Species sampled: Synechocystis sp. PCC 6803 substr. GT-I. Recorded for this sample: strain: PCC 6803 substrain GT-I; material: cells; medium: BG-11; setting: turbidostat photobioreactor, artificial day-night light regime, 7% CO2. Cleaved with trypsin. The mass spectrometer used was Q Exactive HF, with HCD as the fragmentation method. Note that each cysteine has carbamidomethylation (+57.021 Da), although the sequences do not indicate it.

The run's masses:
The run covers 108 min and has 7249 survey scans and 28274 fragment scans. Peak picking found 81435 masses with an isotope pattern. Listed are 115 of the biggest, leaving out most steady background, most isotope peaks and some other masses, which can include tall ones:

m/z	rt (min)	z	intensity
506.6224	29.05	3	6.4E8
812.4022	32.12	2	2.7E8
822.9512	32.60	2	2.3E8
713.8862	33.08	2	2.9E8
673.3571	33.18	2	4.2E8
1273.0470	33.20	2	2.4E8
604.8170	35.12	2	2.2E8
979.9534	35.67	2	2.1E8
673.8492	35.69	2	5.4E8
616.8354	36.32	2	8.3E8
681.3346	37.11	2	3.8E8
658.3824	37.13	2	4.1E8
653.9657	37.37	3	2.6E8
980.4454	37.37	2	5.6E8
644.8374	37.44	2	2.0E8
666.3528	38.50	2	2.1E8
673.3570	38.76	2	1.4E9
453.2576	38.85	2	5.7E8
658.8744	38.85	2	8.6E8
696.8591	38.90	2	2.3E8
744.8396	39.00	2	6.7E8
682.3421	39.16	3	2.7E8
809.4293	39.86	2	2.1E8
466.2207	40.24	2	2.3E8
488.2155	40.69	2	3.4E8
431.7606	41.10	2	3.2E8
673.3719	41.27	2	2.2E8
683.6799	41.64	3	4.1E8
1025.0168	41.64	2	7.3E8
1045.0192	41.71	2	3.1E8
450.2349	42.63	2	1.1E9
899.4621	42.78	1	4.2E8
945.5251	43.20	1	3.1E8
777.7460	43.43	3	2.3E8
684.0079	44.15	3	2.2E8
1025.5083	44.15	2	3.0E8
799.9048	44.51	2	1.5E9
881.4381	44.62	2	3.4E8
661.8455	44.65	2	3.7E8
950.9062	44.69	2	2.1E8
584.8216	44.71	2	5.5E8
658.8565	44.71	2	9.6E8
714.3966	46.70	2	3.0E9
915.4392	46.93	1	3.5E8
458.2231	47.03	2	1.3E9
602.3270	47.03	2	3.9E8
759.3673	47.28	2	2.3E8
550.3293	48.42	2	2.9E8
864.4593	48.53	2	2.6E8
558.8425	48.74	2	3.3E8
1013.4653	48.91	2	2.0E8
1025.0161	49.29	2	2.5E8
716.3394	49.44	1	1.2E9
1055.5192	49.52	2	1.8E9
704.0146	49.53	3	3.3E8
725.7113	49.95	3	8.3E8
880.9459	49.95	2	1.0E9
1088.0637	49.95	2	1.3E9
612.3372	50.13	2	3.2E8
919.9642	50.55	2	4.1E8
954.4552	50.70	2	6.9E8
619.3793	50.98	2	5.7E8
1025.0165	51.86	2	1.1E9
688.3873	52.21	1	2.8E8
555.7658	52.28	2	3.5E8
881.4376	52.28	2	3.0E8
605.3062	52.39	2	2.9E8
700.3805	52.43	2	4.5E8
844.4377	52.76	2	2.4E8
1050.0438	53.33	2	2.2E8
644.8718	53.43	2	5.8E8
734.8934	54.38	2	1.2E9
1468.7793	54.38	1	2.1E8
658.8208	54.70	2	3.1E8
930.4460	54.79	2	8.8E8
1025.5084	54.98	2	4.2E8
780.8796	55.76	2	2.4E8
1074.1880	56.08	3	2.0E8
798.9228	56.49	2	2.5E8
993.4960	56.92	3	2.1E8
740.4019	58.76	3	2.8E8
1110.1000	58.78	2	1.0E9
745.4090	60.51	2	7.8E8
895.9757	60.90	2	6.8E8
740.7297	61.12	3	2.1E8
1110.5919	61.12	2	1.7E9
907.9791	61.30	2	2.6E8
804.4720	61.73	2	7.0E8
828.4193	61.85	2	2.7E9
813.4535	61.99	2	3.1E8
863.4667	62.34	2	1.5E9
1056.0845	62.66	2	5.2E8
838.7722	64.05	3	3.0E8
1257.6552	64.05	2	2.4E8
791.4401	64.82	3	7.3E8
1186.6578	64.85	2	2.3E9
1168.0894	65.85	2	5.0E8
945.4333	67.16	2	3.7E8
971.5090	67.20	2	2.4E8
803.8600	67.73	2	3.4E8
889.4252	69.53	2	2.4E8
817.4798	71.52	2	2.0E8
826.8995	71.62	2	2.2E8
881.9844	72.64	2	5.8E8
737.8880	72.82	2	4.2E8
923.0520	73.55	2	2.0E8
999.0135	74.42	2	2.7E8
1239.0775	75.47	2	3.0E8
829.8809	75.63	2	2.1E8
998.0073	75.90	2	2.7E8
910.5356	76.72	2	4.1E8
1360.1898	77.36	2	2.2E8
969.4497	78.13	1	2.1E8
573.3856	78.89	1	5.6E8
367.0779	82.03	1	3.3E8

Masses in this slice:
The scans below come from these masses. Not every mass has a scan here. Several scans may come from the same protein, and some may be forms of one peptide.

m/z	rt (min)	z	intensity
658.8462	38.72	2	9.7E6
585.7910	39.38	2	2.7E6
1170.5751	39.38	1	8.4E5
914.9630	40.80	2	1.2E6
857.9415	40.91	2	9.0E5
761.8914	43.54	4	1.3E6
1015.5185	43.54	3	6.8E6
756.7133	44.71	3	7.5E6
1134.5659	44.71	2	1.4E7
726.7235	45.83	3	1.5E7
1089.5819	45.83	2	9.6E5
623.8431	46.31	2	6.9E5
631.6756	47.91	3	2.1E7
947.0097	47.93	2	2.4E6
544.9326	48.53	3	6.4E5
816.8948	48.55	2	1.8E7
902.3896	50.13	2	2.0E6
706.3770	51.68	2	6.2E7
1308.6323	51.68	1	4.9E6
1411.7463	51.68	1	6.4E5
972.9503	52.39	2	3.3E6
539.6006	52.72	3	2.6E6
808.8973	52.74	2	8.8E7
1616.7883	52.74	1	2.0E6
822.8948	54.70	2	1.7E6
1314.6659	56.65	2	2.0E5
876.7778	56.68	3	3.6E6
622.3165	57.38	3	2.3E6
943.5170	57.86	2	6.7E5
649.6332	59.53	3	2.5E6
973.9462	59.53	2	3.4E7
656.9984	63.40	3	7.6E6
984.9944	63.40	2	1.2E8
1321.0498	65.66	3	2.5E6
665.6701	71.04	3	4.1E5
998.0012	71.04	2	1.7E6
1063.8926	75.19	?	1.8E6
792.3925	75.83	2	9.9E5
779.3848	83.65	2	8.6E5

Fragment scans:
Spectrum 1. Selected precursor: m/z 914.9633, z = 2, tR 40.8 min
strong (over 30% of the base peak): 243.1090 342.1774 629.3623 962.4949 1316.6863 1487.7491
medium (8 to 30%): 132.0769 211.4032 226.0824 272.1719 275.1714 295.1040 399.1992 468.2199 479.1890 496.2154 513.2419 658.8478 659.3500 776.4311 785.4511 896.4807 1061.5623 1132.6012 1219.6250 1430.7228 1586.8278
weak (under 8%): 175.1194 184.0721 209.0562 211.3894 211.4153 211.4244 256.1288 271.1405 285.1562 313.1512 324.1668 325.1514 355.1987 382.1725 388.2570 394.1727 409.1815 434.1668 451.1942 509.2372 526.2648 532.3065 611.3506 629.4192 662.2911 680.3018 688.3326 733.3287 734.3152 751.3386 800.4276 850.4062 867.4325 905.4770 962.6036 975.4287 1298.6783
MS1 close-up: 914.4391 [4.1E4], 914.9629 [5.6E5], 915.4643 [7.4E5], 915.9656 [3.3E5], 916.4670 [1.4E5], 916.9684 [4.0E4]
Fragment matches:
y3+ 275.17
y4+ 388.26
y6+ 532.31
y7+ 629.36
y8+ 776.43
y9+ 905.48
y10+ 962.49
y11+ 1061.56
y12+ 1132.60
y13+ 1219.63
y14+ 1316.69
y14++ 658.85
y15+ 1430.72
y16+ 1487.75
y17+ 1586.83
b2+ 243.11
b3+ 342.18
b4+ 399.20
b5+ 513.24
b9+ 867.43
y7-H2O+ 611.35
y14-H2O+ 1298.68
b2-NH3+ 226.08
b3-H2O+ 324.17
b3-NH3+ 325.15
b4-NH3+ 382.17
b5-NH3+ 496.22
b7-NH3+ 680.30
b8-NH3+ 751.34
b9-NH3+ 850.41
int(PSA) 256.13
int(VGN) 271.14
int(QVG) 285.16
int(PSAV) 355.20
y14++ M+1 659.35
Interpretation: NQVGNPSAVGEFPGSLGAK, very strong, 99%

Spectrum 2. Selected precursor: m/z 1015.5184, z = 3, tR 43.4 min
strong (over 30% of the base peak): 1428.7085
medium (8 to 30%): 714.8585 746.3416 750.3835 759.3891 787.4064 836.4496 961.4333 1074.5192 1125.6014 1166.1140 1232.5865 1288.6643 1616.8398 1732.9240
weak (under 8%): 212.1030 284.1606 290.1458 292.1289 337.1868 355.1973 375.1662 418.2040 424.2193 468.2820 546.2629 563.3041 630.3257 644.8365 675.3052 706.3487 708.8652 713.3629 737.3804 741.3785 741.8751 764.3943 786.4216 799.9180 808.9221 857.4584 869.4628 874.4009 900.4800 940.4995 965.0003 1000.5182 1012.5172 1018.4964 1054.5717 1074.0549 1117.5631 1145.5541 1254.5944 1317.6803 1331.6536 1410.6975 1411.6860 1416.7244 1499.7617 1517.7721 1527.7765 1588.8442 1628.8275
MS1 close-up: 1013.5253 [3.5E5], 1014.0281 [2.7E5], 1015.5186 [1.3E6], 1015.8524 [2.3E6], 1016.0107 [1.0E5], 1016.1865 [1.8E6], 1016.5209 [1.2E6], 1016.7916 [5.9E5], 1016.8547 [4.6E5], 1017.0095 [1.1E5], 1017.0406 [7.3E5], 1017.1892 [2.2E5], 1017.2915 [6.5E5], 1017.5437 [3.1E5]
Fragment matches:
y2+ 290.15
y3+ 418.20
y4+ 546.26
y5+ 675.31
y6+ 746.34
y7+ 874.40
y8+ 961.43
y9+ 1074.52
y10+ 1145.55
y11+ 1232.59
y12+ 1331.65
y13+ 1428.71
y13++ 714.86
y14+ 1527.78
y14++ 764.39
y15+ 1628.83
b9+ 787.41
b11+ 1012.52
b12+ 1125.60
b12++ 563.30
b13+ 1288.66
b13++ 644.84
b14+ 1416.72
b14++ 708.87
b15+ 1517.77
b15++ 759.39
b16+ 1616.84
b16++ 808.92
y13-H2O+ 1410.70
y13-NH3+ 1411.69
y13-NH3++ 706.35
b15-H2O+ 1499.76
b15-H2O++ 750.38
b16-H2O++ 799.92
a16+ 1588.84
int(PVS) 284.16
int(YQ) 292.13
int(PVSA) 355.20
int(PVSAI) 468.28
int(PQLYQ) 630.33
Interpretation: ASGGSSLARPQLYQTVPVSAISQAEQQDR, very strong, 99%

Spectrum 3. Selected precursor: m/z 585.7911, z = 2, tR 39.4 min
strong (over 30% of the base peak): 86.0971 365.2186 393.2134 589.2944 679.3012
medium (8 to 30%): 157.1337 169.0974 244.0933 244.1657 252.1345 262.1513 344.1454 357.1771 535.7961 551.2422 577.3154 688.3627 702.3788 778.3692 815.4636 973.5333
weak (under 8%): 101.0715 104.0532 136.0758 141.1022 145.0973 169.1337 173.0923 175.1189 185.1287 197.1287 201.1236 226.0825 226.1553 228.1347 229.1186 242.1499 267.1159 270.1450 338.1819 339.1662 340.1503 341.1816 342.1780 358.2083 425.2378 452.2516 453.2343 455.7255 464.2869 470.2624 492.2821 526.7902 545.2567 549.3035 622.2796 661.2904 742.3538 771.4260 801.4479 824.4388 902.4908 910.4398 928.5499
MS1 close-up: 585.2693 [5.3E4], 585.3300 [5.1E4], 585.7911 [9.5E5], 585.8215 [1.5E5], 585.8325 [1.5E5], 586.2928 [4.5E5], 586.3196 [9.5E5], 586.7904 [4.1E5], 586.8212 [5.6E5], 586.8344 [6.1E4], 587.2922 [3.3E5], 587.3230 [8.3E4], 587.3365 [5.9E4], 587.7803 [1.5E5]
Fragment matches:
y1+ 175.12
y2+ 262.15
y5+ 551.24
y6+ 622.28
y7+ 679.30
y7++ 340.15
y8+ 778.37
b4+ 393.21
b5+ 492.28
b6+ 549.30
y7-H2O+ 661.29
a3+ 252.13
a4+ 365.22
a5+ 464.29
int(VGA) 228.13
imm(L/I) 86.10
imm(Q) 101.07
Interpretation: [Gln->pyro-Glu]-QPALVGASSDSR, very strong, 99%
Looks chimeric with: QDLLIPETSR (2+), giving b2+ 244.09, b3+ 357.18, b4+ 470.26, y5+ 589.29, y6+ 702.38, y7+ 815.46, y8+ 928.55

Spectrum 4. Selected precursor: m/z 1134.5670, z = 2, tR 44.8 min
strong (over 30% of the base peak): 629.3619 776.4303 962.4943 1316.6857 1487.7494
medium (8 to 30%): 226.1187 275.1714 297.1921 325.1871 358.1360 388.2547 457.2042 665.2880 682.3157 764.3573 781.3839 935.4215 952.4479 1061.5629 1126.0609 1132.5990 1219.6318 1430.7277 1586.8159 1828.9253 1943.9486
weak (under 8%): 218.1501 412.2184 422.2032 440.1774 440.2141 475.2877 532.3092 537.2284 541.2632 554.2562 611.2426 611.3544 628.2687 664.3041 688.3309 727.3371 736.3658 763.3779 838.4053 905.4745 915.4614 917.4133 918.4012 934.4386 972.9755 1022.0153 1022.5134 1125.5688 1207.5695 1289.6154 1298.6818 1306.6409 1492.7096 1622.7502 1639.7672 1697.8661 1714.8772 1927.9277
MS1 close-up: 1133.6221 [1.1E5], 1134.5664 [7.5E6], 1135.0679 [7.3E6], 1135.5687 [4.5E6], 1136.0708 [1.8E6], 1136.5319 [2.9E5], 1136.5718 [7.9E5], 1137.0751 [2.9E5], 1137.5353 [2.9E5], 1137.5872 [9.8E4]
Compared with scan 1, the neutral mass is about 439.21 Da heavier. Recurring here: scan 1's y10+, y11+, y12+, y13+, y14+, y15+, y16+ and y17+. Moved by the same mass: scan 1's b2+ to 682.32 (b7+ here), b3+ to 781.38 (b8+ here), b4+ to 838.41 (b9+ here), b5+ to 952.45 (b10+ here), b9+ to 1306.64 (b14+ here).
Fragment matches:
y2+ 218.15
y3+ 275.17
y4+ 388.25
y5+ 475.29
y6+ 532.31
y7+ 629.36
y8+ 776.43
y9+ 905.47
y10+ 962.49
y11+ 1061.56
y12+ 1132.60
y13+ 1219.63
y14+ 1316.69
y15+ 1430.73
y16+ 1487.75
y17+ 1586.82
y18+ 1714.88
y19+ 1828.93
y20+ 1943.95
y21++ 1022.02
b3+ 226.12
b4+ 325.19
b5+ 440.21
b6+ 554.26
b7+ 682.32
b8+ 781.38
b9+ 838.41
b10+ 952.45
b13+ 1207.57
b14+ 1306.64
b16+ 1492.71
b17+ 1639.77
y7-H2O+ 611.35
y14-H2O+ 1298.68
b5-H2O+ 422.20
b6-NH3+ 537.23
b7-H2O+ 664.30
b7-NH3+ 665.29
b8-H2O+ 763.38
b8-NH3+ 764.36
b10-H2O+ 934.44
b10-NH3+ 935.42
b14-NH3+ 1289.62
b17-NH3+ 1622.75
a4+ 297.19
a5+ 412.22
prec-H2O++ 1125.57
prec-NH3++ 1126.06
int(N[Deamidated]NQ) 358.14
int(VN[Deamidated]NQ) 457.20
int(PSAVGE) 541.26
y21++ M+1 1022.51
Interpretation: GPAVN[Deamidated]NQVGNPSAVGEFPGSLGAK, very strong, 98%

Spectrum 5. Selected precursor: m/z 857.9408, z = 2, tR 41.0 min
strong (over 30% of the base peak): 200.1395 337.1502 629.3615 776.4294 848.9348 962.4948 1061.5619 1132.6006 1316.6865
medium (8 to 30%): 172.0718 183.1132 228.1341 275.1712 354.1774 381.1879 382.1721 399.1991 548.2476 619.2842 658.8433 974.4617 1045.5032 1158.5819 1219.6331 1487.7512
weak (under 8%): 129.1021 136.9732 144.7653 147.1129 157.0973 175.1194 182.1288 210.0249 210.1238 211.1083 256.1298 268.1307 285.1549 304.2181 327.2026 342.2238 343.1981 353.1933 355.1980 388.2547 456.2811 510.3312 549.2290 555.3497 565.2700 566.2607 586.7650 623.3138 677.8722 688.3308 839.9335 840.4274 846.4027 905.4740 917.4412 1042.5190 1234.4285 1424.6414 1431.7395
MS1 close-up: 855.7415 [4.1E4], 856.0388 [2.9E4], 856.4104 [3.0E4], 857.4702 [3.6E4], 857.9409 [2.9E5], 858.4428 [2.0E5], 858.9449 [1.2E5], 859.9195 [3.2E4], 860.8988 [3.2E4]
Compared with scan 1, the neutral mass is about 114.05 Da lighter. The peaks in common include scan 1's y9+, y10+, y11+, y12+, y13+, y14+, y14++ and y16+. Moved by the same mass: scan 1's b3+ to 228.13 (b2+ here), b4+ to 285.15 (b3+ here), b5+ to 399.20 (b4+ here).
Fragment matches:
y1+ 147.11
y3+ 275.17
y4+ 388.25
y7+ 629.36
y8+ 776.43
y9+ 905.47
y10+ 962.49
y11+ 1061.56
y12+ 1132.60
y13+ 1219.63
y14+ 1316.69
y14++ 658.84
y16+ 1487.75
b2+ 228.13
b3+ 285.15
b4+ 399.20
y1-H2O+ 129.10
b2-H2O+ 210.12
b2-NH3+ 211.11
b3-NH3+ 268.13
b4-H2O+ 381.19
b4-NH3+ 382.17
b6-H2O+ 565.27
b6-NH3+ 566.26
a2+ 200.14
prec-H2O++ 848.93
int(VG) 157.10
int(GN) 172.07
int(PSA) 256.13
int(PSAV) 355.20
Interpretation: QVGNPSAVGEFPGSLGAK, very strong, 99%

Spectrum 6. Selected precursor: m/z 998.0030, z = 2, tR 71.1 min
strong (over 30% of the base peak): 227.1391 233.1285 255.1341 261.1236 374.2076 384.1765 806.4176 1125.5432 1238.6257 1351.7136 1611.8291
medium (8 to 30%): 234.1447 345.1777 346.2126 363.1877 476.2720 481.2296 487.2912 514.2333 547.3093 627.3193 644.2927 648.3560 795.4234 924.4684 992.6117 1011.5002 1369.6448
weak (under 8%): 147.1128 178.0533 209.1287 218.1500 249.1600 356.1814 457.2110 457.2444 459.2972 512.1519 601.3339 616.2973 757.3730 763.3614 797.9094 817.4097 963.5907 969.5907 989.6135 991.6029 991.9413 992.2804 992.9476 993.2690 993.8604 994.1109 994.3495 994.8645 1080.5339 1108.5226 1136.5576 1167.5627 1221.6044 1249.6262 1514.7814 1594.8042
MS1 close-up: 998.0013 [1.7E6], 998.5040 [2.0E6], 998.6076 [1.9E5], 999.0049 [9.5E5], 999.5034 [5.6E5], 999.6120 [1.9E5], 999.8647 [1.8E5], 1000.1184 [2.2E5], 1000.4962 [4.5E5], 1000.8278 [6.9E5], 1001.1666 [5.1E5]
Fragment matches:
y1+ 147.11
y2+ 234.14
y3+ 363.19
y4+ 476.27
y5+ 547.31
y6+ 648.36
y7+ 795.42
y8+ 924.47
y9+ 1011.50
y10+ 1125.54
y11+ 1238.63
y12+ 1351.71
y13+ 1514.78
y14+ 1611.83
y14++ 806.42
b2+ 255.13
b3+ 384.18
b4+ 481.23
b5+ 644.29
b6+ 757.37
y3-H2O+ 345.18
y10-NH3+ 1108.52
y11-NH3+ 1221.60
y14-NH3+ 1594.80
y14-NH3++ 797.91
a2+ 227.14
a3+ 356.18
a5+ 616.30
int(PY-CO) 233.13
int(PY) 261.12
int(PYI) 374.21
int(PYII) 487.29
int(PYIIN) 601.33
Interpretation: [Delta:H(2)C(2)]-DLEPYIINSEFTALESK, strong, 90%

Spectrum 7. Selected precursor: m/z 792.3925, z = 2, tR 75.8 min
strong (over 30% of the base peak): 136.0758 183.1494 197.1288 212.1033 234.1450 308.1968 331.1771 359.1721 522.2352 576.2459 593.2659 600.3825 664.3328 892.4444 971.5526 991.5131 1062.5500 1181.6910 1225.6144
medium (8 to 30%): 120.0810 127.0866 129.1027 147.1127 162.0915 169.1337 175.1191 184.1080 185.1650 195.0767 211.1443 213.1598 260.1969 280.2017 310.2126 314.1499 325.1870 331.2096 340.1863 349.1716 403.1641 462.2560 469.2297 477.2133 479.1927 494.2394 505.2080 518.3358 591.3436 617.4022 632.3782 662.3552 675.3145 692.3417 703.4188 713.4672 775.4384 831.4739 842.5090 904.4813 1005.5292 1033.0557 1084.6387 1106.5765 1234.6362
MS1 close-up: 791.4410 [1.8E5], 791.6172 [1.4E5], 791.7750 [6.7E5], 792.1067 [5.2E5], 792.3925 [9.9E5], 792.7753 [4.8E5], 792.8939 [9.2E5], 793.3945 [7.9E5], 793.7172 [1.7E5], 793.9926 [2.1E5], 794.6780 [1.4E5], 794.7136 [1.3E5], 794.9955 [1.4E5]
Fragment matches:
y1+ 147.11
y2+ 234.15
y3+ 349.17
y4+ 462.26
y6+ 664.33
y8+ 892.44
y9+ 991.51
y10+ 1062.55
y11+ 1225.61
b2+ 212.10
b3+ 359.17
b4+ 522.24
b5+ 593.27
b6+ 692.34
y1-H2O+ 129.10
b2-NH3+ 195.08
b4-NH3+ 505.21
b5-NH3+ 576.25
b6-NH3+ 675.31
a1+ 127.09
a2+ 184.11
a3+ 331.18
a4+ 494.24
imm(F) 120.08
imm(Y) 136.08
Interpretation: [Delta:H(2)C(2)]-QGFYAVVEAMIDSK, strong, 90%

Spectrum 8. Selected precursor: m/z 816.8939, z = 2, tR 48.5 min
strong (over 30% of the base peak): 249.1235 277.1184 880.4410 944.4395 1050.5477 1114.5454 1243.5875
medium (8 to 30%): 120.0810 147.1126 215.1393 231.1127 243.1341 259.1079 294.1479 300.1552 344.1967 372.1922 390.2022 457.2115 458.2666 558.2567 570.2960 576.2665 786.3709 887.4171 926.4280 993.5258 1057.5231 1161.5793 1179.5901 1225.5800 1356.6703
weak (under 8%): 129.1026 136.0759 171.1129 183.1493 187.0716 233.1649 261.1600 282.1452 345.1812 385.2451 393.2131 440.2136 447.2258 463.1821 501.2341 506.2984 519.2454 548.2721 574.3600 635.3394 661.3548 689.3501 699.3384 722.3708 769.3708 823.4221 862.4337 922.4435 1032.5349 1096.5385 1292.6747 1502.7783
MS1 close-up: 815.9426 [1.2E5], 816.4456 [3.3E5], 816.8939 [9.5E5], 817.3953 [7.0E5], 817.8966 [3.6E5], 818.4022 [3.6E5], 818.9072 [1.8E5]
Fragment matches:
y1+ 147.11
y2+ 294.15
y3+ 457.21
y4+ 570.30
y5+ 699.34
y6+ 786.37
y7+ 887.42
y8+ 944.44
y9+ 1057.52
y10+ 1114.55
y11+ 1243.59
y12+ 1356.67
b2+ 277.12
b3+ 390.20
b4+ 519.25
b5+ 576.27
b6+ 689.35
y1-H2O+ 129.10
y3-CH4SO+ 393.21
y4-CH4SO+ 506.30
y5-CH4SO+ 635.34
y6-CH4SO+ 722.37
y7-CH4SO+ 823.42
y8-CH4SO+ 880.44
y8-H2O+ 926.43
y9-CH4SO+ 993.53
y10-CH4SO+ 1050.55
y10-H2O+ 1096.54
y11-CH4SO+ 1179.59
y11-H2O+ 1225.58
y12-CH4SO+ 1292.67
b2-H2O+ 259.11
b3-H2O+ 372.19
b4-H2O+ 501.23
b5-H2O+ 558.26
a2+ 249.12
a5+ 548.27
a6+ 661.35
int(GL) 171.11
int(EG) 187.07
int(IE-CO) 215.14
int(FI-CO) 233.16
int(IE) 243.13
int(FI) 261.16
int(IEG-H2O) 282.15
int(IEG) 300.16
int(FIEG) 447.23
imm(F) 120.08
imm(Y) 136.08
Interpretation: EFIEGLGTSELYM[Oxidation]K, very strong, 99%

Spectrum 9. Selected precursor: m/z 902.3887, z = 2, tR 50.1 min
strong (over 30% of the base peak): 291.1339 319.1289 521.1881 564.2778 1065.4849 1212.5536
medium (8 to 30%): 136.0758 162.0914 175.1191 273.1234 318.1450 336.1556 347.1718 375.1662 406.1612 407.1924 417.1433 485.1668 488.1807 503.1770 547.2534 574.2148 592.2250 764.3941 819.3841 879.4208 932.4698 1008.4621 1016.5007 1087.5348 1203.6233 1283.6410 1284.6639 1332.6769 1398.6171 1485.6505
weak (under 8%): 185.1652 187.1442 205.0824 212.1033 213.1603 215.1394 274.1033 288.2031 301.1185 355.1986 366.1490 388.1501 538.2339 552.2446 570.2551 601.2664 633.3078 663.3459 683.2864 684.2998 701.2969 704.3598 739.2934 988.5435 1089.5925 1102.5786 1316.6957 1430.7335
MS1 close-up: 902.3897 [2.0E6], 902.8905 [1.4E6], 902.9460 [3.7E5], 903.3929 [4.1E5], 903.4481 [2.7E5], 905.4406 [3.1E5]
Fragment matches:
y1+ 175.12
y4+ 564.28
y5+ 663.35
y6+ 764.39
y7+ 879.42
y8+ 1008.46
y9+ 1065.48
y10+ 1212.55
y12+ 1398.62
y13+ 1485.65
b2+ 319.13
b3+ 406.16
b4+ 521.19
b5+ 592.23
b6+ 739.29
y4-NH3+ 547.25
b2-H2O+ 301.12
b3-H2O+ 388.15
b4-H2O+ 503.18
b5-H2O+ 574.21
a2+ 291.13
int(SDA) 274.10
imm(Y) 136.08
Interpretation: [Delta:H(2)C(2)]-EYSDAFGEDTVPYER, strong, 85%

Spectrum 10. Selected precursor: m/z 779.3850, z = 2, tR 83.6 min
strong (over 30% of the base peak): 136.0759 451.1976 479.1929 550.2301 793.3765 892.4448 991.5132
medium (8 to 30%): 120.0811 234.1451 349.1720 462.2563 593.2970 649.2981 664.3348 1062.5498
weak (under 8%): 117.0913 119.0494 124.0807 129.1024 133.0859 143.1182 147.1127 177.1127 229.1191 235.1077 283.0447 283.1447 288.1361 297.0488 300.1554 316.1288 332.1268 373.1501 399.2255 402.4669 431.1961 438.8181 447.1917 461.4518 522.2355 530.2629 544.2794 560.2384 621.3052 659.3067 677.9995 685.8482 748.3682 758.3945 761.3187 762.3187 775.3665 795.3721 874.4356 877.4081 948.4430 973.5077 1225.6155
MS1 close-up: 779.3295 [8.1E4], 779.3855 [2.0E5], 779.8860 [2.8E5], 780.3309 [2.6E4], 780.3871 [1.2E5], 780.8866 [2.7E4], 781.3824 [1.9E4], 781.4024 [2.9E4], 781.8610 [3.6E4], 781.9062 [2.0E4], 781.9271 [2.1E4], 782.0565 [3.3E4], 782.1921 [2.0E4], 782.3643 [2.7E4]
Against scan 7, this peptide measures about 26.02 Da lighter. Recurring here: that scan's y2+, y3+, y4+, y6+, y8+, y9+, y10+ and y11+.
Fragment matches:
y1+ 147.11
y2+ 234.15
y3+ 349.17
y4+ 462.26
y5+ 593.30
y6+ 664.33
y7+ 793.38
y8+ 892.44
y9+ 991.51
y10+ 1062.55
y11+ 1225.62
y1-H2O+ 129.10
y7-H2O+ 775.37
y8-H2O+ 874.44
y9-H2O+ 973.51
b3-NH3+ 316.13
b4-NH3+ 479.19
b5-NH3+ 550.23
b6-NH3+ 649.30
b7-NH3+ 748.37
b8-NH3+ 877.41
b9-NH3+ 948.44
int(VE) 229.12
int(YA) 235.11
int(VEA) 300.16
int(EAM) 332.13
int(AVVE) 399.23
int(VEAM) 431.20
int(MIDS) 447.19
imm(F) 120.08
imm(Y) 136.08
Interpretation: QGFYAVVEAMIDSK, very strong, 99%

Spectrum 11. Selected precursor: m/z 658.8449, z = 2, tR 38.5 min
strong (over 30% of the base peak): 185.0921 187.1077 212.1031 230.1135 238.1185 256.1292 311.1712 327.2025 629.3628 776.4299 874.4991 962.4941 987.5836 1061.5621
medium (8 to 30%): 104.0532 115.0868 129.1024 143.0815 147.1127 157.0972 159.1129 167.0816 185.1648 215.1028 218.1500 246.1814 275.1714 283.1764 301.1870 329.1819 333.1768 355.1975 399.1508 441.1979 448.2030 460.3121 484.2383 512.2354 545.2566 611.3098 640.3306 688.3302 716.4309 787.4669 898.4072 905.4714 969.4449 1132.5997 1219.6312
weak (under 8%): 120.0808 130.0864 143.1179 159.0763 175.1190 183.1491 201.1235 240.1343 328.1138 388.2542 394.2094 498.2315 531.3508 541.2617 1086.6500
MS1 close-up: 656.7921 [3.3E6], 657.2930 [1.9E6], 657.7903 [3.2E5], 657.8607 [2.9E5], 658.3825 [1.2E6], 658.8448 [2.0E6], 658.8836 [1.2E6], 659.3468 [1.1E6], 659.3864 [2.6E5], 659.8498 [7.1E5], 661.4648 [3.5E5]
Against scan 5, the neutral mass is about 398.19 Da lighter. Recurring here: that scan's y4+, y7+, y8+, y9+, y10+, y11+, y12+ and y13+.
Fragment matches:
y1+ 147.11
y2+ 218.15
y3+ 275.17
y4+ 388.25
y7+ 629.36
y8+ 776.43
y9+ 905.47
y10+ 962.49
y11+ 1061.56
y12+ 1132.60
y13+ 1219.63
b2+ 185.09
b3+ 256.13
b4+ 355.20
b6+ 541.26
b7+ 688.33
y1-H2O+ 129.10
y1-NH3+ 130.09
y2-NH3+ 201.12
b2-H2O+ 167.08
b3-H2O+ 238.12
b5-H2O+ 394.21
a2+ 157.10
a4+ 327.20
int(SA) 159.08
int(SLGA) 329.18
imm(F) 120.08
Interpretation: PSAVGEFPGSLGAK, very strong, 99%

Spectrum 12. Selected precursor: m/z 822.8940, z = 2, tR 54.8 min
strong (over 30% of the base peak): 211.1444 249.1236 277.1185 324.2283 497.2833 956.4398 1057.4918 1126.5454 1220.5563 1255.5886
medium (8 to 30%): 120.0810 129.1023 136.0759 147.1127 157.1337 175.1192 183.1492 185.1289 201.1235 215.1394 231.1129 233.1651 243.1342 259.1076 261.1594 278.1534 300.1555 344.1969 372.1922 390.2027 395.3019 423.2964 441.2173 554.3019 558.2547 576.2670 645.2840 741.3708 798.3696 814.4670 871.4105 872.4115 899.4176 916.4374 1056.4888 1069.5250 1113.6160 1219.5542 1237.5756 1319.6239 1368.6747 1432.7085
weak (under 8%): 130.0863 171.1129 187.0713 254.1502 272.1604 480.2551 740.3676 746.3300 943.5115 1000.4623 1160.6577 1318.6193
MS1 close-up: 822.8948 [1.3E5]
Compared with scan 8, the neutral mass is about 12.00 Da heavier. The peaks in common include scan 8's b2+, b3+, b5+ and y1+. Shifted by that mass: scan 8's y6+ to 798.37, y7+ to 899.42, y8+ to 956.44, y9+ to 1069.53, y10+ to 1126.55.
Fragment matches:
y1+ 147.11
y2+ 278.15
y3+ 441.22
y4+ 554.30
y6+ 798.37
y7+ 899.42
y8+ 956.44
y9+ 1069.53
y10+ 1126.55
y11+ 1255.59
y12+ 1368.67
b2+ 277.12
b3+ 390.20
b5+ 576.27
y1-H2O+ 129.10
y1-NH3+ 130.09
y11-H2O+ 1237.58
b2-H2O+ 259.11
b3-H2O+ 372.19
b5-H2O+ 558.25
a2+ 249.12
int(GL) 171.11
int(EG) 187.07
int(IE-CO) 215.14
int(FI-CO) 233.17
int(IE) 243.13
int(LGT-H2O) 254.15
int(FI) 261.16
int(LGT) 272.16
int(IEG) 300.16
imm(F) 120.08
imm(Y) 136.08
Interpretation: EFIEGLGTS[Formyl]ELYMK, strong, 85%

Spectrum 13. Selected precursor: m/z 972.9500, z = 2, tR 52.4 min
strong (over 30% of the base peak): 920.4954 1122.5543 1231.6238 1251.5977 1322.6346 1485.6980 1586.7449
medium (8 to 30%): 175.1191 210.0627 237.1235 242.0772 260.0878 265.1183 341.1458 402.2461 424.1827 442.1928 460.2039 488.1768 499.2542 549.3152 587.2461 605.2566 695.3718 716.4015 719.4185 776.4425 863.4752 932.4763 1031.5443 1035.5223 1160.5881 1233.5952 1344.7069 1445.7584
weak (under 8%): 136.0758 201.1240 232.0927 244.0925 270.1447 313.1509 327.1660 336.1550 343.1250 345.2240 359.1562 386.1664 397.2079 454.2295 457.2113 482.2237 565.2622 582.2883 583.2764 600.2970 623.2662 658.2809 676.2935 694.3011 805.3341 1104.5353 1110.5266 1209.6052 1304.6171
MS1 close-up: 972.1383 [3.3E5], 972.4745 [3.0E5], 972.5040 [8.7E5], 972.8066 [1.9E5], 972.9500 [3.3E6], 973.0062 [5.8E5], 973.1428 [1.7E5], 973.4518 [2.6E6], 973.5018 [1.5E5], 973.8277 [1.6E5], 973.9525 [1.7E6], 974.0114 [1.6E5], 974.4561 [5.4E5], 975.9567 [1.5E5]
Fragment matches:
y1+ 175.12
y3+ 345.22
y4+ 402.25
y5+ 549.32
y7+ 719.42
y8+ 776.44
y9+ 863.48
y10+ 920.50
y11+ 1035.52
y12+ 1122.55
y13+ 1251.60
y14+ 1322.63
y15+ 1485.70
y16+ 1586.74
b3+ 260.09
b4+ 359.16
b5+ 460.20
b6+ 623.27
b7+ 694.30
y12-H2O+ 1104.54
y13-H2O+ 1233.60
y14-H2O+ 1304.62
b3-H2O+ 242.08
b4-H2O+ 341.15
b5-H2O+ 442.19
b6-H2O+ 605.26
b7-H2O+ 676.29
b8-H2O+ 805.33
a3+ 232.09
int(VT) 201.12
int(TY-CO) 237.12
int(TY) 265.12
int(TYA) 336.16
imm(Y) 136.08
Interpretation: N[Deamidated]GSVTYAESN[Deamidated]GSGGLFGGLR, very strong, 98%

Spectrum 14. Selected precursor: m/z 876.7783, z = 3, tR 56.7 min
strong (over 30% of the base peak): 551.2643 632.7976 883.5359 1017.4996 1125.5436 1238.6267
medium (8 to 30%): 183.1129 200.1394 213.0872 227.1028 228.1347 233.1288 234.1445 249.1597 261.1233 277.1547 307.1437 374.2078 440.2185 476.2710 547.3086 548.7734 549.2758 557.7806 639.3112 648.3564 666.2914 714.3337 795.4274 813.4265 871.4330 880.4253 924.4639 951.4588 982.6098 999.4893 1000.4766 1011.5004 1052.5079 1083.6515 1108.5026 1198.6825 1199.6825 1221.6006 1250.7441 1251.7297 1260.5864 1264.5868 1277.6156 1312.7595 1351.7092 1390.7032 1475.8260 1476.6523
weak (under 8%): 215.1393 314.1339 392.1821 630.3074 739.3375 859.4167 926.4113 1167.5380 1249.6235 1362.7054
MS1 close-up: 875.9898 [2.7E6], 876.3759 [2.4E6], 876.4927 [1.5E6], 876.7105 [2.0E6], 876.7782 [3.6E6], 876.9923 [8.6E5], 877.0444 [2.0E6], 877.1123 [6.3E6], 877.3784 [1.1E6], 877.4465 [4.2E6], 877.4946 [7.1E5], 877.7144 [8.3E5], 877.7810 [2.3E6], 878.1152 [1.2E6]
Compared with scan 6, the neutral mass is about 633.32 Da heavier. Recurring here: scan 6's y5+, y6+, y7+, y8+, y9+, y10+, y11+ and y12+. Moved by the same mass: scan 6's b3+ to 1017.50 (b8+ here), b5+ to 1277.62 (b10+ here), b6+ to 1390.70 (b11+ here).
Fragment matches:
y2+ 234.14
y4+ 476.27
y5+ 547.31
y6+ 648.36
y7+ 795.43
y8+ 924.46
y9+ 1011.50
y10+ 1125.54
y11+ 1238.63
y12+ 1351.71
b2+ 228.13
b8+ 1017.50
b9++ 557.78
b10+ 1277.62
b10++ 639.31
b11+ 1390.70
y11-NH3+ 1221.60
b7-NH3+ 871.43
b8-H2O+ 999.49
b8-NH3+ 1000.48
b9-H2O++ 548.77
b10-NH3+ 1260.59
b10-H2O++ 630.31
a2+ 200.14
a10+ 1249.62
a11+ 1362.71
int(EP) 227.10
int(PY-CO) 233.13
int(YI-CO) 249.16
int(PY) 261.12
int(YI) 277.15
int(PYI) 374.21
b9-H2O++ M+1 549.28
Interpretation: QVFERDLEPYIINSEFTALESK, very strong, 99%

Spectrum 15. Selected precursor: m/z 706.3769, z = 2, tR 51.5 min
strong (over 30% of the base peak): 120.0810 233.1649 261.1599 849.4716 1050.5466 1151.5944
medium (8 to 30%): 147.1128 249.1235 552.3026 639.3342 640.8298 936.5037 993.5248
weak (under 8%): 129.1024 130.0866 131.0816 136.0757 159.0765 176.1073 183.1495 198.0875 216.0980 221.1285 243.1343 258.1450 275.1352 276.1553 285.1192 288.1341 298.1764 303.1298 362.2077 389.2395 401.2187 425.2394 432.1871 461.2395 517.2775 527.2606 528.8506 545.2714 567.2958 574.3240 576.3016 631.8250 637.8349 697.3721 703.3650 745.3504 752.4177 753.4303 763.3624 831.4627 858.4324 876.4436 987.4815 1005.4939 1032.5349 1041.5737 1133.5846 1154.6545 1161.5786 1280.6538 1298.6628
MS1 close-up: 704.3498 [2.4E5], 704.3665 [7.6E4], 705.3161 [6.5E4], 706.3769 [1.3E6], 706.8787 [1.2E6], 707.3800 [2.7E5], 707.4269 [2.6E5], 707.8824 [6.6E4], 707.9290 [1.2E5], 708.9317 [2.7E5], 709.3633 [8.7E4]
Fragment matches:
y1+ 147.11
y2+ 276.16
y3+ 389.24
y4+ 552.30
y5+ 639.33
y6+ 752.42
y7+ 849.47
y7++ 425.24
y8+ 936.50
y9+ 993.52
y10+ 1050.55
y11+ 1151.59
y11++ 576.30
y12+ 1298.66
b2+ 261.16
b3+ 362.21
y1-H2O+ 129.10
y1-NH3+ 130.09
y2-H2O+ 258.15
y7-H2O+ 831.46
y10-H2O+ 1032.53
y11-H2O+ 1133.58
y11-H2O++ 567.30
y12-H2O+ 1280.65
y12-H2O++ 640.83
b4-H2O+ 401.22
b6-H2O+ 545.27
a2+ 233.16
prec-H2O++ 697.37
int(TG-CO) 131.08
int(TG) 159.08
int(TGG-H2O) 198.09
int(TGG) 216.10
int(FT-CO) 221.13
int(LE) 243.13
int(FT) 249.12
int(SPL) 298.18
int(TGGS) 303.13
int(PLSY) 461.24
int(PLSYL) 574.32
int(PLSYLE) 703.37
imm(F) 120.08
imm(Y) 136.08
Interpretation: IFTGGSPLSYLEK, very strong, 99%

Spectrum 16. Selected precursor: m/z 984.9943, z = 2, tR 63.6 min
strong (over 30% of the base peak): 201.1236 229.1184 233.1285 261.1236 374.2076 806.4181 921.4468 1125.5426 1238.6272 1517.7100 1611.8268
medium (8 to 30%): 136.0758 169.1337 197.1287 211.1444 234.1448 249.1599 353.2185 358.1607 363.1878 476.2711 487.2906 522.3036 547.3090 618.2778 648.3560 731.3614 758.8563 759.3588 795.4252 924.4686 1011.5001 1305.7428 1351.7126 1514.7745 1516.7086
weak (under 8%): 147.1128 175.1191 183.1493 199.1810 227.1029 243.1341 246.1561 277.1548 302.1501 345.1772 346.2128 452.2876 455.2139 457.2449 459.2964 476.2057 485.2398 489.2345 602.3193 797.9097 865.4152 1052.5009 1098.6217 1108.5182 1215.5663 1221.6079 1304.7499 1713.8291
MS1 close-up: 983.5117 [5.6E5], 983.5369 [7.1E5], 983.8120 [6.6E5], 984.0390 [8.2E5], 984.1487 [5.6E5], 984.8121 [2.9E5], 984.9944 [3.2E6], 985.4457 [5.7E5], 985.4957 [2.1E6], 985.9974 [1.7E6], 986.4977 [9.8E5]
Relative to scan 6, this peptide measures about 26.02 Da lighter. Shared peaks include that scan's y8+, y9+, y10+, y11+, y12+, y13+, y14+ and y14++. Shifted by that mass: scan 6's b2+ to 229.12, b3+ to 358.16, b4+ to 455.21, b5+ to 618.28, b6+ to 731.36.
Fragment matches:
y1+ 147.11
y2+ 234.14
y3+ 363.19
y4+ 476.27
y5+ 547.31
y6+ 648.36
y7+ 795.43
y8+ 924.47
y9+ 1011.50
y10+ 1125.54
y11+ 1238.63
y12+ 1351.71
y13+ 1514.77
y14+ 1611.83
y14++ 806.42
b2+ 229.12
b3+ 358.16
b4+ 455.21
b5+ 618.28
b6+ 731.36
y3-H2O+ 345.18
y10-NH3+ 1108.52
y11-NH3+ 1221.61
y14-NH3++ 797.91
a2+ 201.12
int(EP) 227.10
int(PY-CO) 233.13
int(LE) 243.13
int(YI-CO) 249.16
int(PY) 261.12
int(YI) 277.15
int(PYI) 374.21
int(PYII) 487.29
imm(Y) 136.08
Interpretation: DLEPYIINSEFTALESK, very strong, 99%
Looks chimeric with: VGVPVPGFYTELFNSDAR (2+), giving y1+ 175.12, y2+ 246.16, b4+ 353.22, b5+ 452.29, y9+ 1052.50, y10+ 1215.57, y13+ 1516.71

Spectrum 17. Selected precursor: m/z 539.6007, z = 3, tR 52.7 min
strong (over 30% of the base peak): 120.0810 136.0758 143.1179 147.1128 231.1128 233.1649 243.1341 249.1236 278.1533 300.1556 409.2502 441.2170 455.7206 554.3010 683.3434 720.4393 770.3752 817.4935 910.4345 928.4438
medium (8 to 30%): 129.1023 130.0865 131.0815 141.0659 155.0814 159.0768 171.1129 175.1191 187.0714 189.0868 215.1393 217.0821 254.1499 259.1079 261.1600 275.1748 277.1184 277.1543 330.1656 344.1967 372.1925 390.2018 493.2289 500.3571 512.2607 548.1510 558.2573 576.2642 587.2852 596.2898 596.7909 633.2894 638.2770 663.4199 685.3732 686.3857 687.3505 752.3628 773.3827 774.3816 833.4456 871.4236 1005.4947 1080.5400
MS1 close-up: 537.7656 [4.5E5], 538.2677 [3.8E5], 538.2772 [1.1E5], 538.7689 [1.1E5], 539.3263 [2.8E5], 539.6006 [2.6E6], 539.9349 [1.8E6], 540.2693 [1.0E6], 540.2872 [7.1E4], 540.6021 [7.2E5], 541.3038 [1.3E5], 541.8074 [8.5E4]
Relative to scan 8, this peptide measures about 15.99 Da lighter. Shared peaks include scan 8's b2+, b3+, b5+ and y1+. Moved by the same mass: scan 8's y2+ to 278.15, y3+ to 441.22, y4+ to 554.30, y5+ to 683.34, y6+ to 770.38.
Fragment matches:
y1+ 147.11
y2+ 278.15
y3+ 441.22
y4+ 554.30
y5+ 683.34
y6+ 770.38
y7+ 871.42
y8+ 928.44
b2+ 277.12
b3+ 390.20
b5+ 576.26
y1-H2O+ 129.10
y1-NH3+ 130.09
y6-H2O+ 752.36
y8-H2O+ 910.43
y8-H2O++ 455.72
y9-H2O++ 512.26
y10-H2O+ 1080.54
b2-H2O+ 259.11
b3-H2O+ 372.19
b5-H2O+ 558.26
a2+ 249.12
int(GT-CO) 131.08
int(GT-H2O) 141.07
int(GL-CO) 143.12
int(GT) 159.08
int(GL) 171.11
int(EG) 187.07
int(TS) 189.09
int(IE-CO) 215.14
int(SE) 217.08
int(FI-CO) 233.16
int(IE) 243.13
int(FI) 261.16
int(LY) 277.15
int(IEG) 300.16
int(SEL) 330.17
int(SELY) 493.23
imm(F) 120.08
imm(Y) 136.08
Interpretation: EFIEGLGTSELYMK, very strong, 99%

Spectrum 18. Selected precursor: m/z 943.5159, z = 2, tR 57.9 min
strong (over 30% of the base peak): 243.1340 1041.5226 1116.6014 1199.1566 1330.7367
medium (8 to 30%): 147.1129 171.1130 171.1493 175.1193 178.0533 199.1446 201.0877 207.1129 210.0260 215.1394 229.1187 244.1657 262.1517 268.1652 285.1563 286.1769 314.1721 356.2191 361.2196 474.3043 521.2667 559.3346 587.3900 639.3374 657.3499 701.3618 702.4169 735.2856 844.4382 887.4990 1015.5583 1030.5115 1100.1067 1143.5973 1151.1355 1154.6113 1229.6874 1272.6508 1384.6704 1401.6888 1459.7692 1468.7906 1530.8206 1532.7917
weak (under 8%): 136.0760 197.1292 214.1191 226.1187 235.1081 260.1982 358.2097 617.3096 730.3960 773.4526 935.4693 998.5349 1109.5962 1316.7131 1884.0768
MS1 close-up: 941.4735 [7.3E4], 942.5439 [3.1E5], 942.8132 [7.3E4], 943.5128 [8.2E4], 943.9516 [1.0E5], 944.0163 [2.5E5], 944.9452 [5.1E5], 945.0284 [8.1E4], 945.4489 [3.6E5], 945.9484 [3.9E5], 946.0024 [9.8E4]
Fragment matches:
y1+ 175.12
y2+ 262.15
y3+ 361.22
y4+ 474.30
y5+ 587.39
y6+ 702.42
y7+ 773.45
y8+ 887.50
y9+ 1015.56
y10+ 1116.60
y11+ 1229.69
y12+ 1330.74
y13+ 1459.77
y13++ 730.40
y14+ 1530.82
b2+ 243.13
b3+ 356.22
b6+ 657.35
y9-NH3+ 998.53
b6-H2O+ 639.34
a2+ 215.14
int(AE) 201.09
int(DL) 229.12
int(EIA) 314.17
Interpretation: LEIAETLTQNADLIVSR, very strong, 99%

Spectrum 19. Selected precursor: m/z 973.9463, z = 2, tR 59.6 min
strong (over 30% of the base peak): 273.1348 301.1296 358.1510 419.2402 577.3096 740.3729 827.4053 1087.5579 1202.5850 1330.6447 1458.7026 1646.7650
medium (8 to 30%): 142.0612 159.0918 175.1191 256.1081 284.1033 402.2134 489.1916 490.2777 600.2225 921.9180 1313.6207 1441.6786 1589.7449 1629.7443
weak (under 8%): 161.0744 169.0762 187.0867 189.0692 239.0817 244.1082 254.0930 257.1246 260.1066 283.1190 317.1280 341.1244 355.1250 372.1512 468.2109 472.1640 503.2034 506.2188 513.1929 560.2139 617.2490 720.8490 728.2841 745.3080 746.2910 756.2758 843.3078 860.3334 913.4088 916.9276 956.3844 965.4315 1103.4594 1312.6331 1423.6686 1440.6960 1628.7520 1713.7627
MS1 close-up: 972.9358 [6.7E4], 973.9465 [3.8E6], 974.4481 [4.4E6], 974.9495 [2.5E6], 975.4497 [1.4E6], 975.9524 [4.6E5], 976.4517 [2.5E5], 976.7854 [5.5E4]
Fragment matches:
y1+ 175.12
y3+ 419.24
y4+ 490.28
y5+ 577.31
y6+ 740.37
y7+ 827.41
y9+ 1087.56
y10+ 1202.59
y11+ 1330.64
y12+ 1458.70
y13+ 1589.74
y14+ 1646.77
y15++ 916.93
b2+ 301.13
b3+ 358.15
b4+ 489.19
b5+ 617.25
b6+ 745.31
b7+ 860.33
y3-NH3+ 402.21
y11-H2O+ 1312.63
y11-NH3+ 1313.62
y12-H2O+ 1440.70
y12-NH3+ 1441.68
y12-H2O++ 720.85
y14-H2O+ 1628.75
y14-NH3+ 1629.74
b2-H2O+ 283.12
b2-NH3+ 284.10
b3-NH3+ 341.12
b4-NH3+ 472.16
b5-NH3+ 600.22
b6-NH3+ 728.28
b7-NH3+ 843.31
b9-NH3+ 1103.46
a2+ 273.13
prec-NH3++ 965.43
int(GM-CO) 161.07
int(GM) 189.07
int(WG) 244.11
int(QQ) 257.12
int(MQ) 260.11
int(GMQ) 317.13
int(QQD) 372.15
imm(W) 159.09
Interpretation: NWGMQQDLFSYSAPFR, very strong, 99%

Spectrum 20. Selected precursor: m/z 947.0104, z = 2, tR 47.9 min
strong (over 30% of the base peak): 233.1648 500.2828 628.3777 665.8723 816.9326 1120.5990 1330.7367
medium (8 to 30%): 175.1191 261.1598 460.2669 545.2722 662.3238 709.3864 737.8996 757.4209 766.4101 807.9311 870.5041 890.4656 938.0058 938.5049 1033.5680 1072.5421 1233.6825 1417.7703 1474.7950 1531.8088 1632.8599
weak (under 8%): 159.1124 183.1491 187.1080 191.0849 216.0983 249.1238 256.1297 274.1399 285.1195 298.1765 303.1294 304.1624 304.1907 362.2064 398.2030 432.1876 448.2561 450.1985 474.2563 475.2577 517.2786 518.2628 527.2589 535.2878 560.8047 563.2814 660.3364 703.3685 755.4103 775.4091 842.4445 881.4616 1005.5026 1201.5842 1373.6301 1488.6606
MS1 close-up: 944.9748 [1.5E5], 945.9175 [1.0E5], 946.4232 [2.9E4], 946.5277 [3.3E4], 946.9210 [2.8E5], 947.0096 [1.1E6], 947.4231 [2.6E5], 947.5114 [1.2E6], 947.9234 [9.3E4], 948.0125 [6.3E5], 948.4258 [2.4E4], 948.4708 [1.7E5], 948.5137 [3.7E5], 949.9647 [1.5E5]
Against scan 15, this peptide measures about 481.27 Da heavier. Shared peaks include scan 15's b2+ and b3+. Moved by the same mass: that scan's y1+ to 628.38 (y5+ here), y2+ to 757.42 (y6+ here), y3+ to 870.50 (y7+ here), y4+ to 1033.57 (y8+ here), y5+ to 1120.60 (y9+ here).
Fragment matches:
y1+ 175.12
y2+ 304.16
y4+ 500.28
y5+ 628.38
y6+ 757.42
y7+ 870.50
y8+ 1033.57
y9+ 1120.60
y9++ 560.80
y10+ 1233.68
y11+ 1330.74
y11++ 665.87
y12+ 1417.77
y12++ 709.39
y13+ 1474.80
y13++ 737.90
y14+ 1531.81
y14++ 766.41
y15+ 1632.86
y15++ 816.93
y16++ 890.47
b2+ 261.16
b3+ 362.21
b6+ 563.28
b7+ 660.34
y15-H2O++ 807.93
y16-H2O++ 881.46
b6-H2O+ 545.27
b8-H2O+ 755.41
b9-H2O+ 842.44
b10-H2O+ 1005.50
a2+ 233.16
a6+ 535.29
prec-H2O++ 938.01
prec-NH3++ 938.50
int(TGG) 216.10
int(FT) 249.12
int(SPL) 298.18
int(TGGS) 303.13
int(PLSYLE) 703.37
Interpretation: IFTGGSPLSYLEKPVER, very strong, 99%

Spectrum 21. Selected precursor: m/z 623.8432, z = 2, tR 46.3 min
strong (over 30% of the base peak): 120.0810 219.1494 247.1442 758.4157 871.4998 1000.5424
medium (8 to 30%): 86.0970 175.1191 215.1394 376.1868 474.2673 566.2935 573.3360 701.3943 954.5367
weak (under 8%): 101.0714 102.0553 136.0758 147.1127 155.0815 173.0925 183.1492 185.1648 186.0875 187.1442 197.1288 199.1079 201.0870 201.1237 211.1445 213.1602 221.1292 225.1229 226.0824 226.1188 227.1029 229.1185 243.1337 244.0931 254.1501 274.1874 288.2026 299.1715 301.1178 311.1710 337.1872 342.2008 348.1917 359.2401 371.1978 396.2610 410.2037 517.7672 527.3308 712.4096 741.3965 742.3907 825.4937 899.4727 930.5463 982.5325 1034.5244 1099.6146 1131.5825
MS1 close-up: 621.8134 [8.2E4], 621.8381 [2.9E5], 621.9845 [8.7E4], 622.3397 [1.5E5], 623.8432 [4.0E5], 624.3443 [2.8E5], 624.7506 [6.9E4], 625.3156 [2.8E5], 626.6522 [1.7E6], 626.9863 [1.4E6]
Fragment matches:
y1+ 175.12
y2+ 288.20
y3+ 359.24
y4+ 474.27
y5+ 573.34
y6+ 701.39
y7+ 758.42
y8+ 871.50
y9+ 1000.54
y10+ 1099.61
b2+ 247.14
b3+ 376.19
y7-NH3+ 741.40
y7-NH3++ 371.20
y9-H2O+ 982.53
a2+ 219.15
a3+ 348.19
int(GQ) 186.09
int(VE-CO) 201.12
int(EL-CO) 215.14
int(EL-H2O) 225.12
int(VE) 229.12
int(EL) 243.13
int(LGQ) 299.17
int(VEL) 342.20
imm(L/I) 86.10
imm(Q) 101.07
imm(E) 102.06
imm(F) 120.08
Interpretation: FVELGQVS[Formyl]AIR, strong, 90%

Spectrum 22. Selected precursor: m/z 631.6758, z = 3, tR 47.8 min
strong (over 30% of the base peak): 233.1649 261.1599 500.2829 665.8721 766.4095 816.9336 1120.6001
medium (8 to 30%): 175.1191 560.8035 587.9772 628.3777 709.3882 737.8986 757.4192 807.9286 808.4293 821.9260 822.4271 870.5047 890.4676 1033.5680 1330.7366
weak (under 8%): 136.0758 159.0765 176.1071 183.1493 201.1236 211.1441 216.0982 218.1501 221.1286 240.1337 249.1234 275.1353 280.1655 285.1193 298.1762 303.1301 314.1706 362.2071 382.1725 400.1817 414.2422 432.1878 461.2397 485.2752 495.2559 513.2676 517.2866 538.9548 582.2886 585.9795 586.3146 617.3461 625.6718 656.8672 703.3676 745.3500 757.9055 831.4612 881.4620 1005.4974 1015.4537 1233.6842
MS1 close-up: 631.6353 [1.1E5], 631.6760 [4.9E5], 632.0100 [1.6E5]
The same neutral mass as scan 20, in a different charge state and at about the same time. Shared peaks include scan 20's y10+, y11+, y11++, y12++, y13++, y14++, y15++ and y16++.
Fragment matches:
y1+ 175.12
y4+ 500.28
y5+ 628.38
y6+ 757.42
y7+ 870.50
y8+ 1033.57
y8++ 517.29
y9+ 1120.60
y9++ 560.80
y10+ 1233.68
y10++ 617.35
y11+ 1330.74
y11++ 665.87
y12++ 709.39
y13++ 737.90
y14++ 766.41
y15++ 816.93
y16++ 890.47
b2+ 261.16
b3+ 362.21
y11-H2O++ 656.87
y15-H2O++ 807.93
y16-H2O++ 881.46
b10-H2O+ 1005.50
a2+ 233.16
prec-H2O+++ 625.67
int(TG) 159.08
int(PL-CO) 183.15
int(LS) 201.12
int(PL) 211.14
int(TGG) 216.10
int(FT-CO) 221.13
int(FT) 249.12
int(SPL-H2O) 280.17
int(SPL) 298.18
int(TGGS) 303.13
int(PLSY) 461.24
int(PLSYLE) 703.37
imm(Y) 136.08
y15-H2O++ M+1 808.43
Interpretation: IFTGGSPLSYLEKPVER, very strong, 99%

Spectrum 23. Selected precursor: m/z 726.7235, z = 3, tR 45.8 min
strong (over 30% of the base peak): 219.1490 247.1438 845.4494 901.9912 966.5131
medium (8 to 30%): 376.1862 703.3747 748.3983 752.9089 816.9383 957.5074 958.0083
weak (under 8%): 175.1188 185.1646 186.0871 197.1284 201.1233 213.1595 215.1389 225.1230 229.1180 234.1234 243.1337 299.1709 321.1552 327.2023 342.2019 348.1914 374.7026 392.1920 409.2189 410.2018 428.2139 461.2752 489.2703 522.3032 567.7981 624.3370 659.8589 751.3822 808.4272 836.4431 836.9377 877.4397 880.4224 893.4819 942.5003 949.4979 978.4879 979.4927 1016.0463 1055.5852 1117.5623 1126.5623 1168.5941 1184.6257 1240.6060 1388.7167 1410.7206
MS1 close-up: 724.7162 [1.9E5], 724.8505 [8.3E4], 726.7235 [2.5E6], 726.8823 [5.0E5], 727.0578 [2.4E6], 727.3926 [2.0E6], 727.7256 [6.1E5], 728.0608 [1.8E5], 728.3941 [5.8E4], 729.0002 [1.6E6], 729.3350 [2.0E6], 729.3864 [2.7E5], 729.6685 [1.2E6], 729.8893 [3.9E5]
Compared with scan 21, this peptide measures about 931.48 Da heavier. Shared peaks include that scan's b2+, b3+ and y1+.
Fragment matches:
y1+ 175.12
y3+ 409.22
y4+ 522.30
y6+ 748.40
y6++ 374.70
y7+ 877.44
y8+ 978.49
y9++ 567.80
y10++ 624.34
y11++ 659.86
y12++ 703.37
y13++ 752.91
y14++ 816.94
y15++ 845.45
y16++ 901.99
y17++ 966.51
y18++ 1016.05
b2+ 247.14
b3+ 376.19
b4+ 489.27
y2-NH3+ 321.16
y3-NH3+ 392.19
y9-NH3+ 1117.56
y12-NH3+ 1388.72
y14-NH3++ 808.43
y15-H2O++ 836.44
y15-NH3++ 836.94
y16-NH3++ 893.48
y17-H2O++ 957.51
a2+ 219.15
a3+ 348.19
a4+ 461.28
int(GQ) 186.09
int(VE-CO) 201.12
int(EL-CO) 215.14
int(EL-H2O) 225.12
int(VE) 229.12
int(EL) 243.13
int(LGQ) 299.17
int(VEL) 342.20
int(ELGQ) 428.21
y17-H2O++ M+1 958.01
Interpretation: FVELGQVSAIRTEPEIAYR, very strong, 99%

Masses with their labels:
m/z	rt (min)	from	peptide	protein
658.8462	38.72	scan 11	PSAVGEFPGSLGAK	apcE
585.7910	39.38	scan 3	[Gln->pyro-Glu]-QPALVGASSDSR	apcE
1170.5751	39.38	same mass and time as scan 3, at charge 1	[Gln->pyro-Glu]-QPALVGASSDSR	apcE
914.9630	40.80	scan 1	NQVGNPSAVGEFPGSLGAK	apcE
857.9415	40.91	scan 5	QVGNPSAVGEFPGSLGAK	apcE
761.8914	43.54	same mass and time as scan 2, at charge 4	ASGGSSLARPQLYQTVPVSAISQAEQQDR	apcE
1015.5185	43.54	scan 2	ASGGSSLARPQLYQTVPVSAISQAEQQDR	apcE
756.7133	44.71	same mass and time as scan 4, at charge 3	GPAVN[Deamidated]NQVGNPSAVGEFPGSLGAK	apcE
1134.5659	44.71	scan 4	GPAVN[Deamidated]NQVGNPSAVGEFPGSLGAK	apcE
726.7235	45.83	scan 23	FVELGQVSAIRTEPEIAYR	apcE
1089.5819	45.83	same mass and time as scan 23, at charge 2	FVELGQVSAIRTEPEIAYR	apcE
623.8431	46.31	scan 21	FVELGQVS[Formyl]AIR	apcE
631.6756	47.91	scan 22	IFTGGSPLSYLEKPVER	apcE
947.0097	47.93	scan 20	IFTGGSPLSYLEKPVER	apcE
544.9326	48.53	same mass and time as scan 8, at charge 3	EFIEGLGTSELYM[Oxidation]K	apcE
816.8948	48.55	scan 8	EFIEGLGTSELYM[Oxidation]K	apcE
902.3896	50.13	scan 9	[Delta:H(2)C(2)]-EYSDAFGEDTVPYER	apcE
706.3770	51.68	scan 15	IFTGGSPLSYLEK	apcE
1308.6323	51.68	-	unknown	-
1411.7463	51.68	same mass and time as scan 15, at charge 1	IFTGGSPLSYLEK	apcE
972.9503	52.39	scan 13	N[Deamidated]GSVTYAESN[Deamidated]GSGGLFGGLR	apcE
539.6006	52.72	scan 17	EFIEGLGTSELYMK	apcE
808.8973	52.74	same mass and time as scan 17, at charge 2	EFIEGLGTSELYMK	apcE
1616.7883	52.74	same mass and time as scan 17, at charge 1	EFIEGLGTSELYMK	apcE
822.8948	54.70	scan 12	EFIEGLGTS[Formyl]ELYMK	apcE
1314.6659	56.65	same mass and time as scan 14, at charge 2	QVFERDLEPYIINSEFTALESK	apcE
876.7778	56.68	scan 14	QVFERDLEPYIINSEFTALESK	apcE
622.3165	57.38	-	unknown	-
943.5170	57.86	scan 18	LEIAETLTQNADLIVSR	apcE
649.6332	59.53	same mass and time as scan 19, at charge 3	NWGMQQDLFSYSAPFR	apcE
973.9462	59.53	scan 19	NWGMQQDLFSYSAPFR	apcE
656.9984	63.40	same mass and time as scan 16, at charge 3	DLEPYIINSEFTALESK	apcE
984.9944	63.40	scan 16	DLEPYIINSEFTALESK	apcE
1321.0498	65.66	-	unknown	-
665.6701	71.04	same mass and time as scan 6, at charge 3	[Delta:H(2)C(2)]-DLEPYIINSEFTALESK	apcE
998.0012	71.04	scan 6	[Delta:H(2)C(2)]-DLEPYIINSEFTALESK	apcE
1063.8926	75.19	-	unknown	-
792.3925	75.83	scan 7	[Delta:H(2)C(2)]-QGFYAVVEAMIDSK	apcE
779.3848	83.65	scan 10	QGFYAVVEAMIDSK	apcE

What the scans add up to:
- Scans 1, 2, 3, 4, 5, 6, 7, 8, 9, 10, 11, 12, 13, 14, 15, 16, 17, 18, 19, 20, 21, 22 and 23: 18 peptides of Phycobiliprotein ApcE (apcE, Q55544). These scans cover residues 5-33, 54-70, 75-123, 410-425, 488-511, 630-658, 691-709, 745-766 and 776-789 of its 896 residues.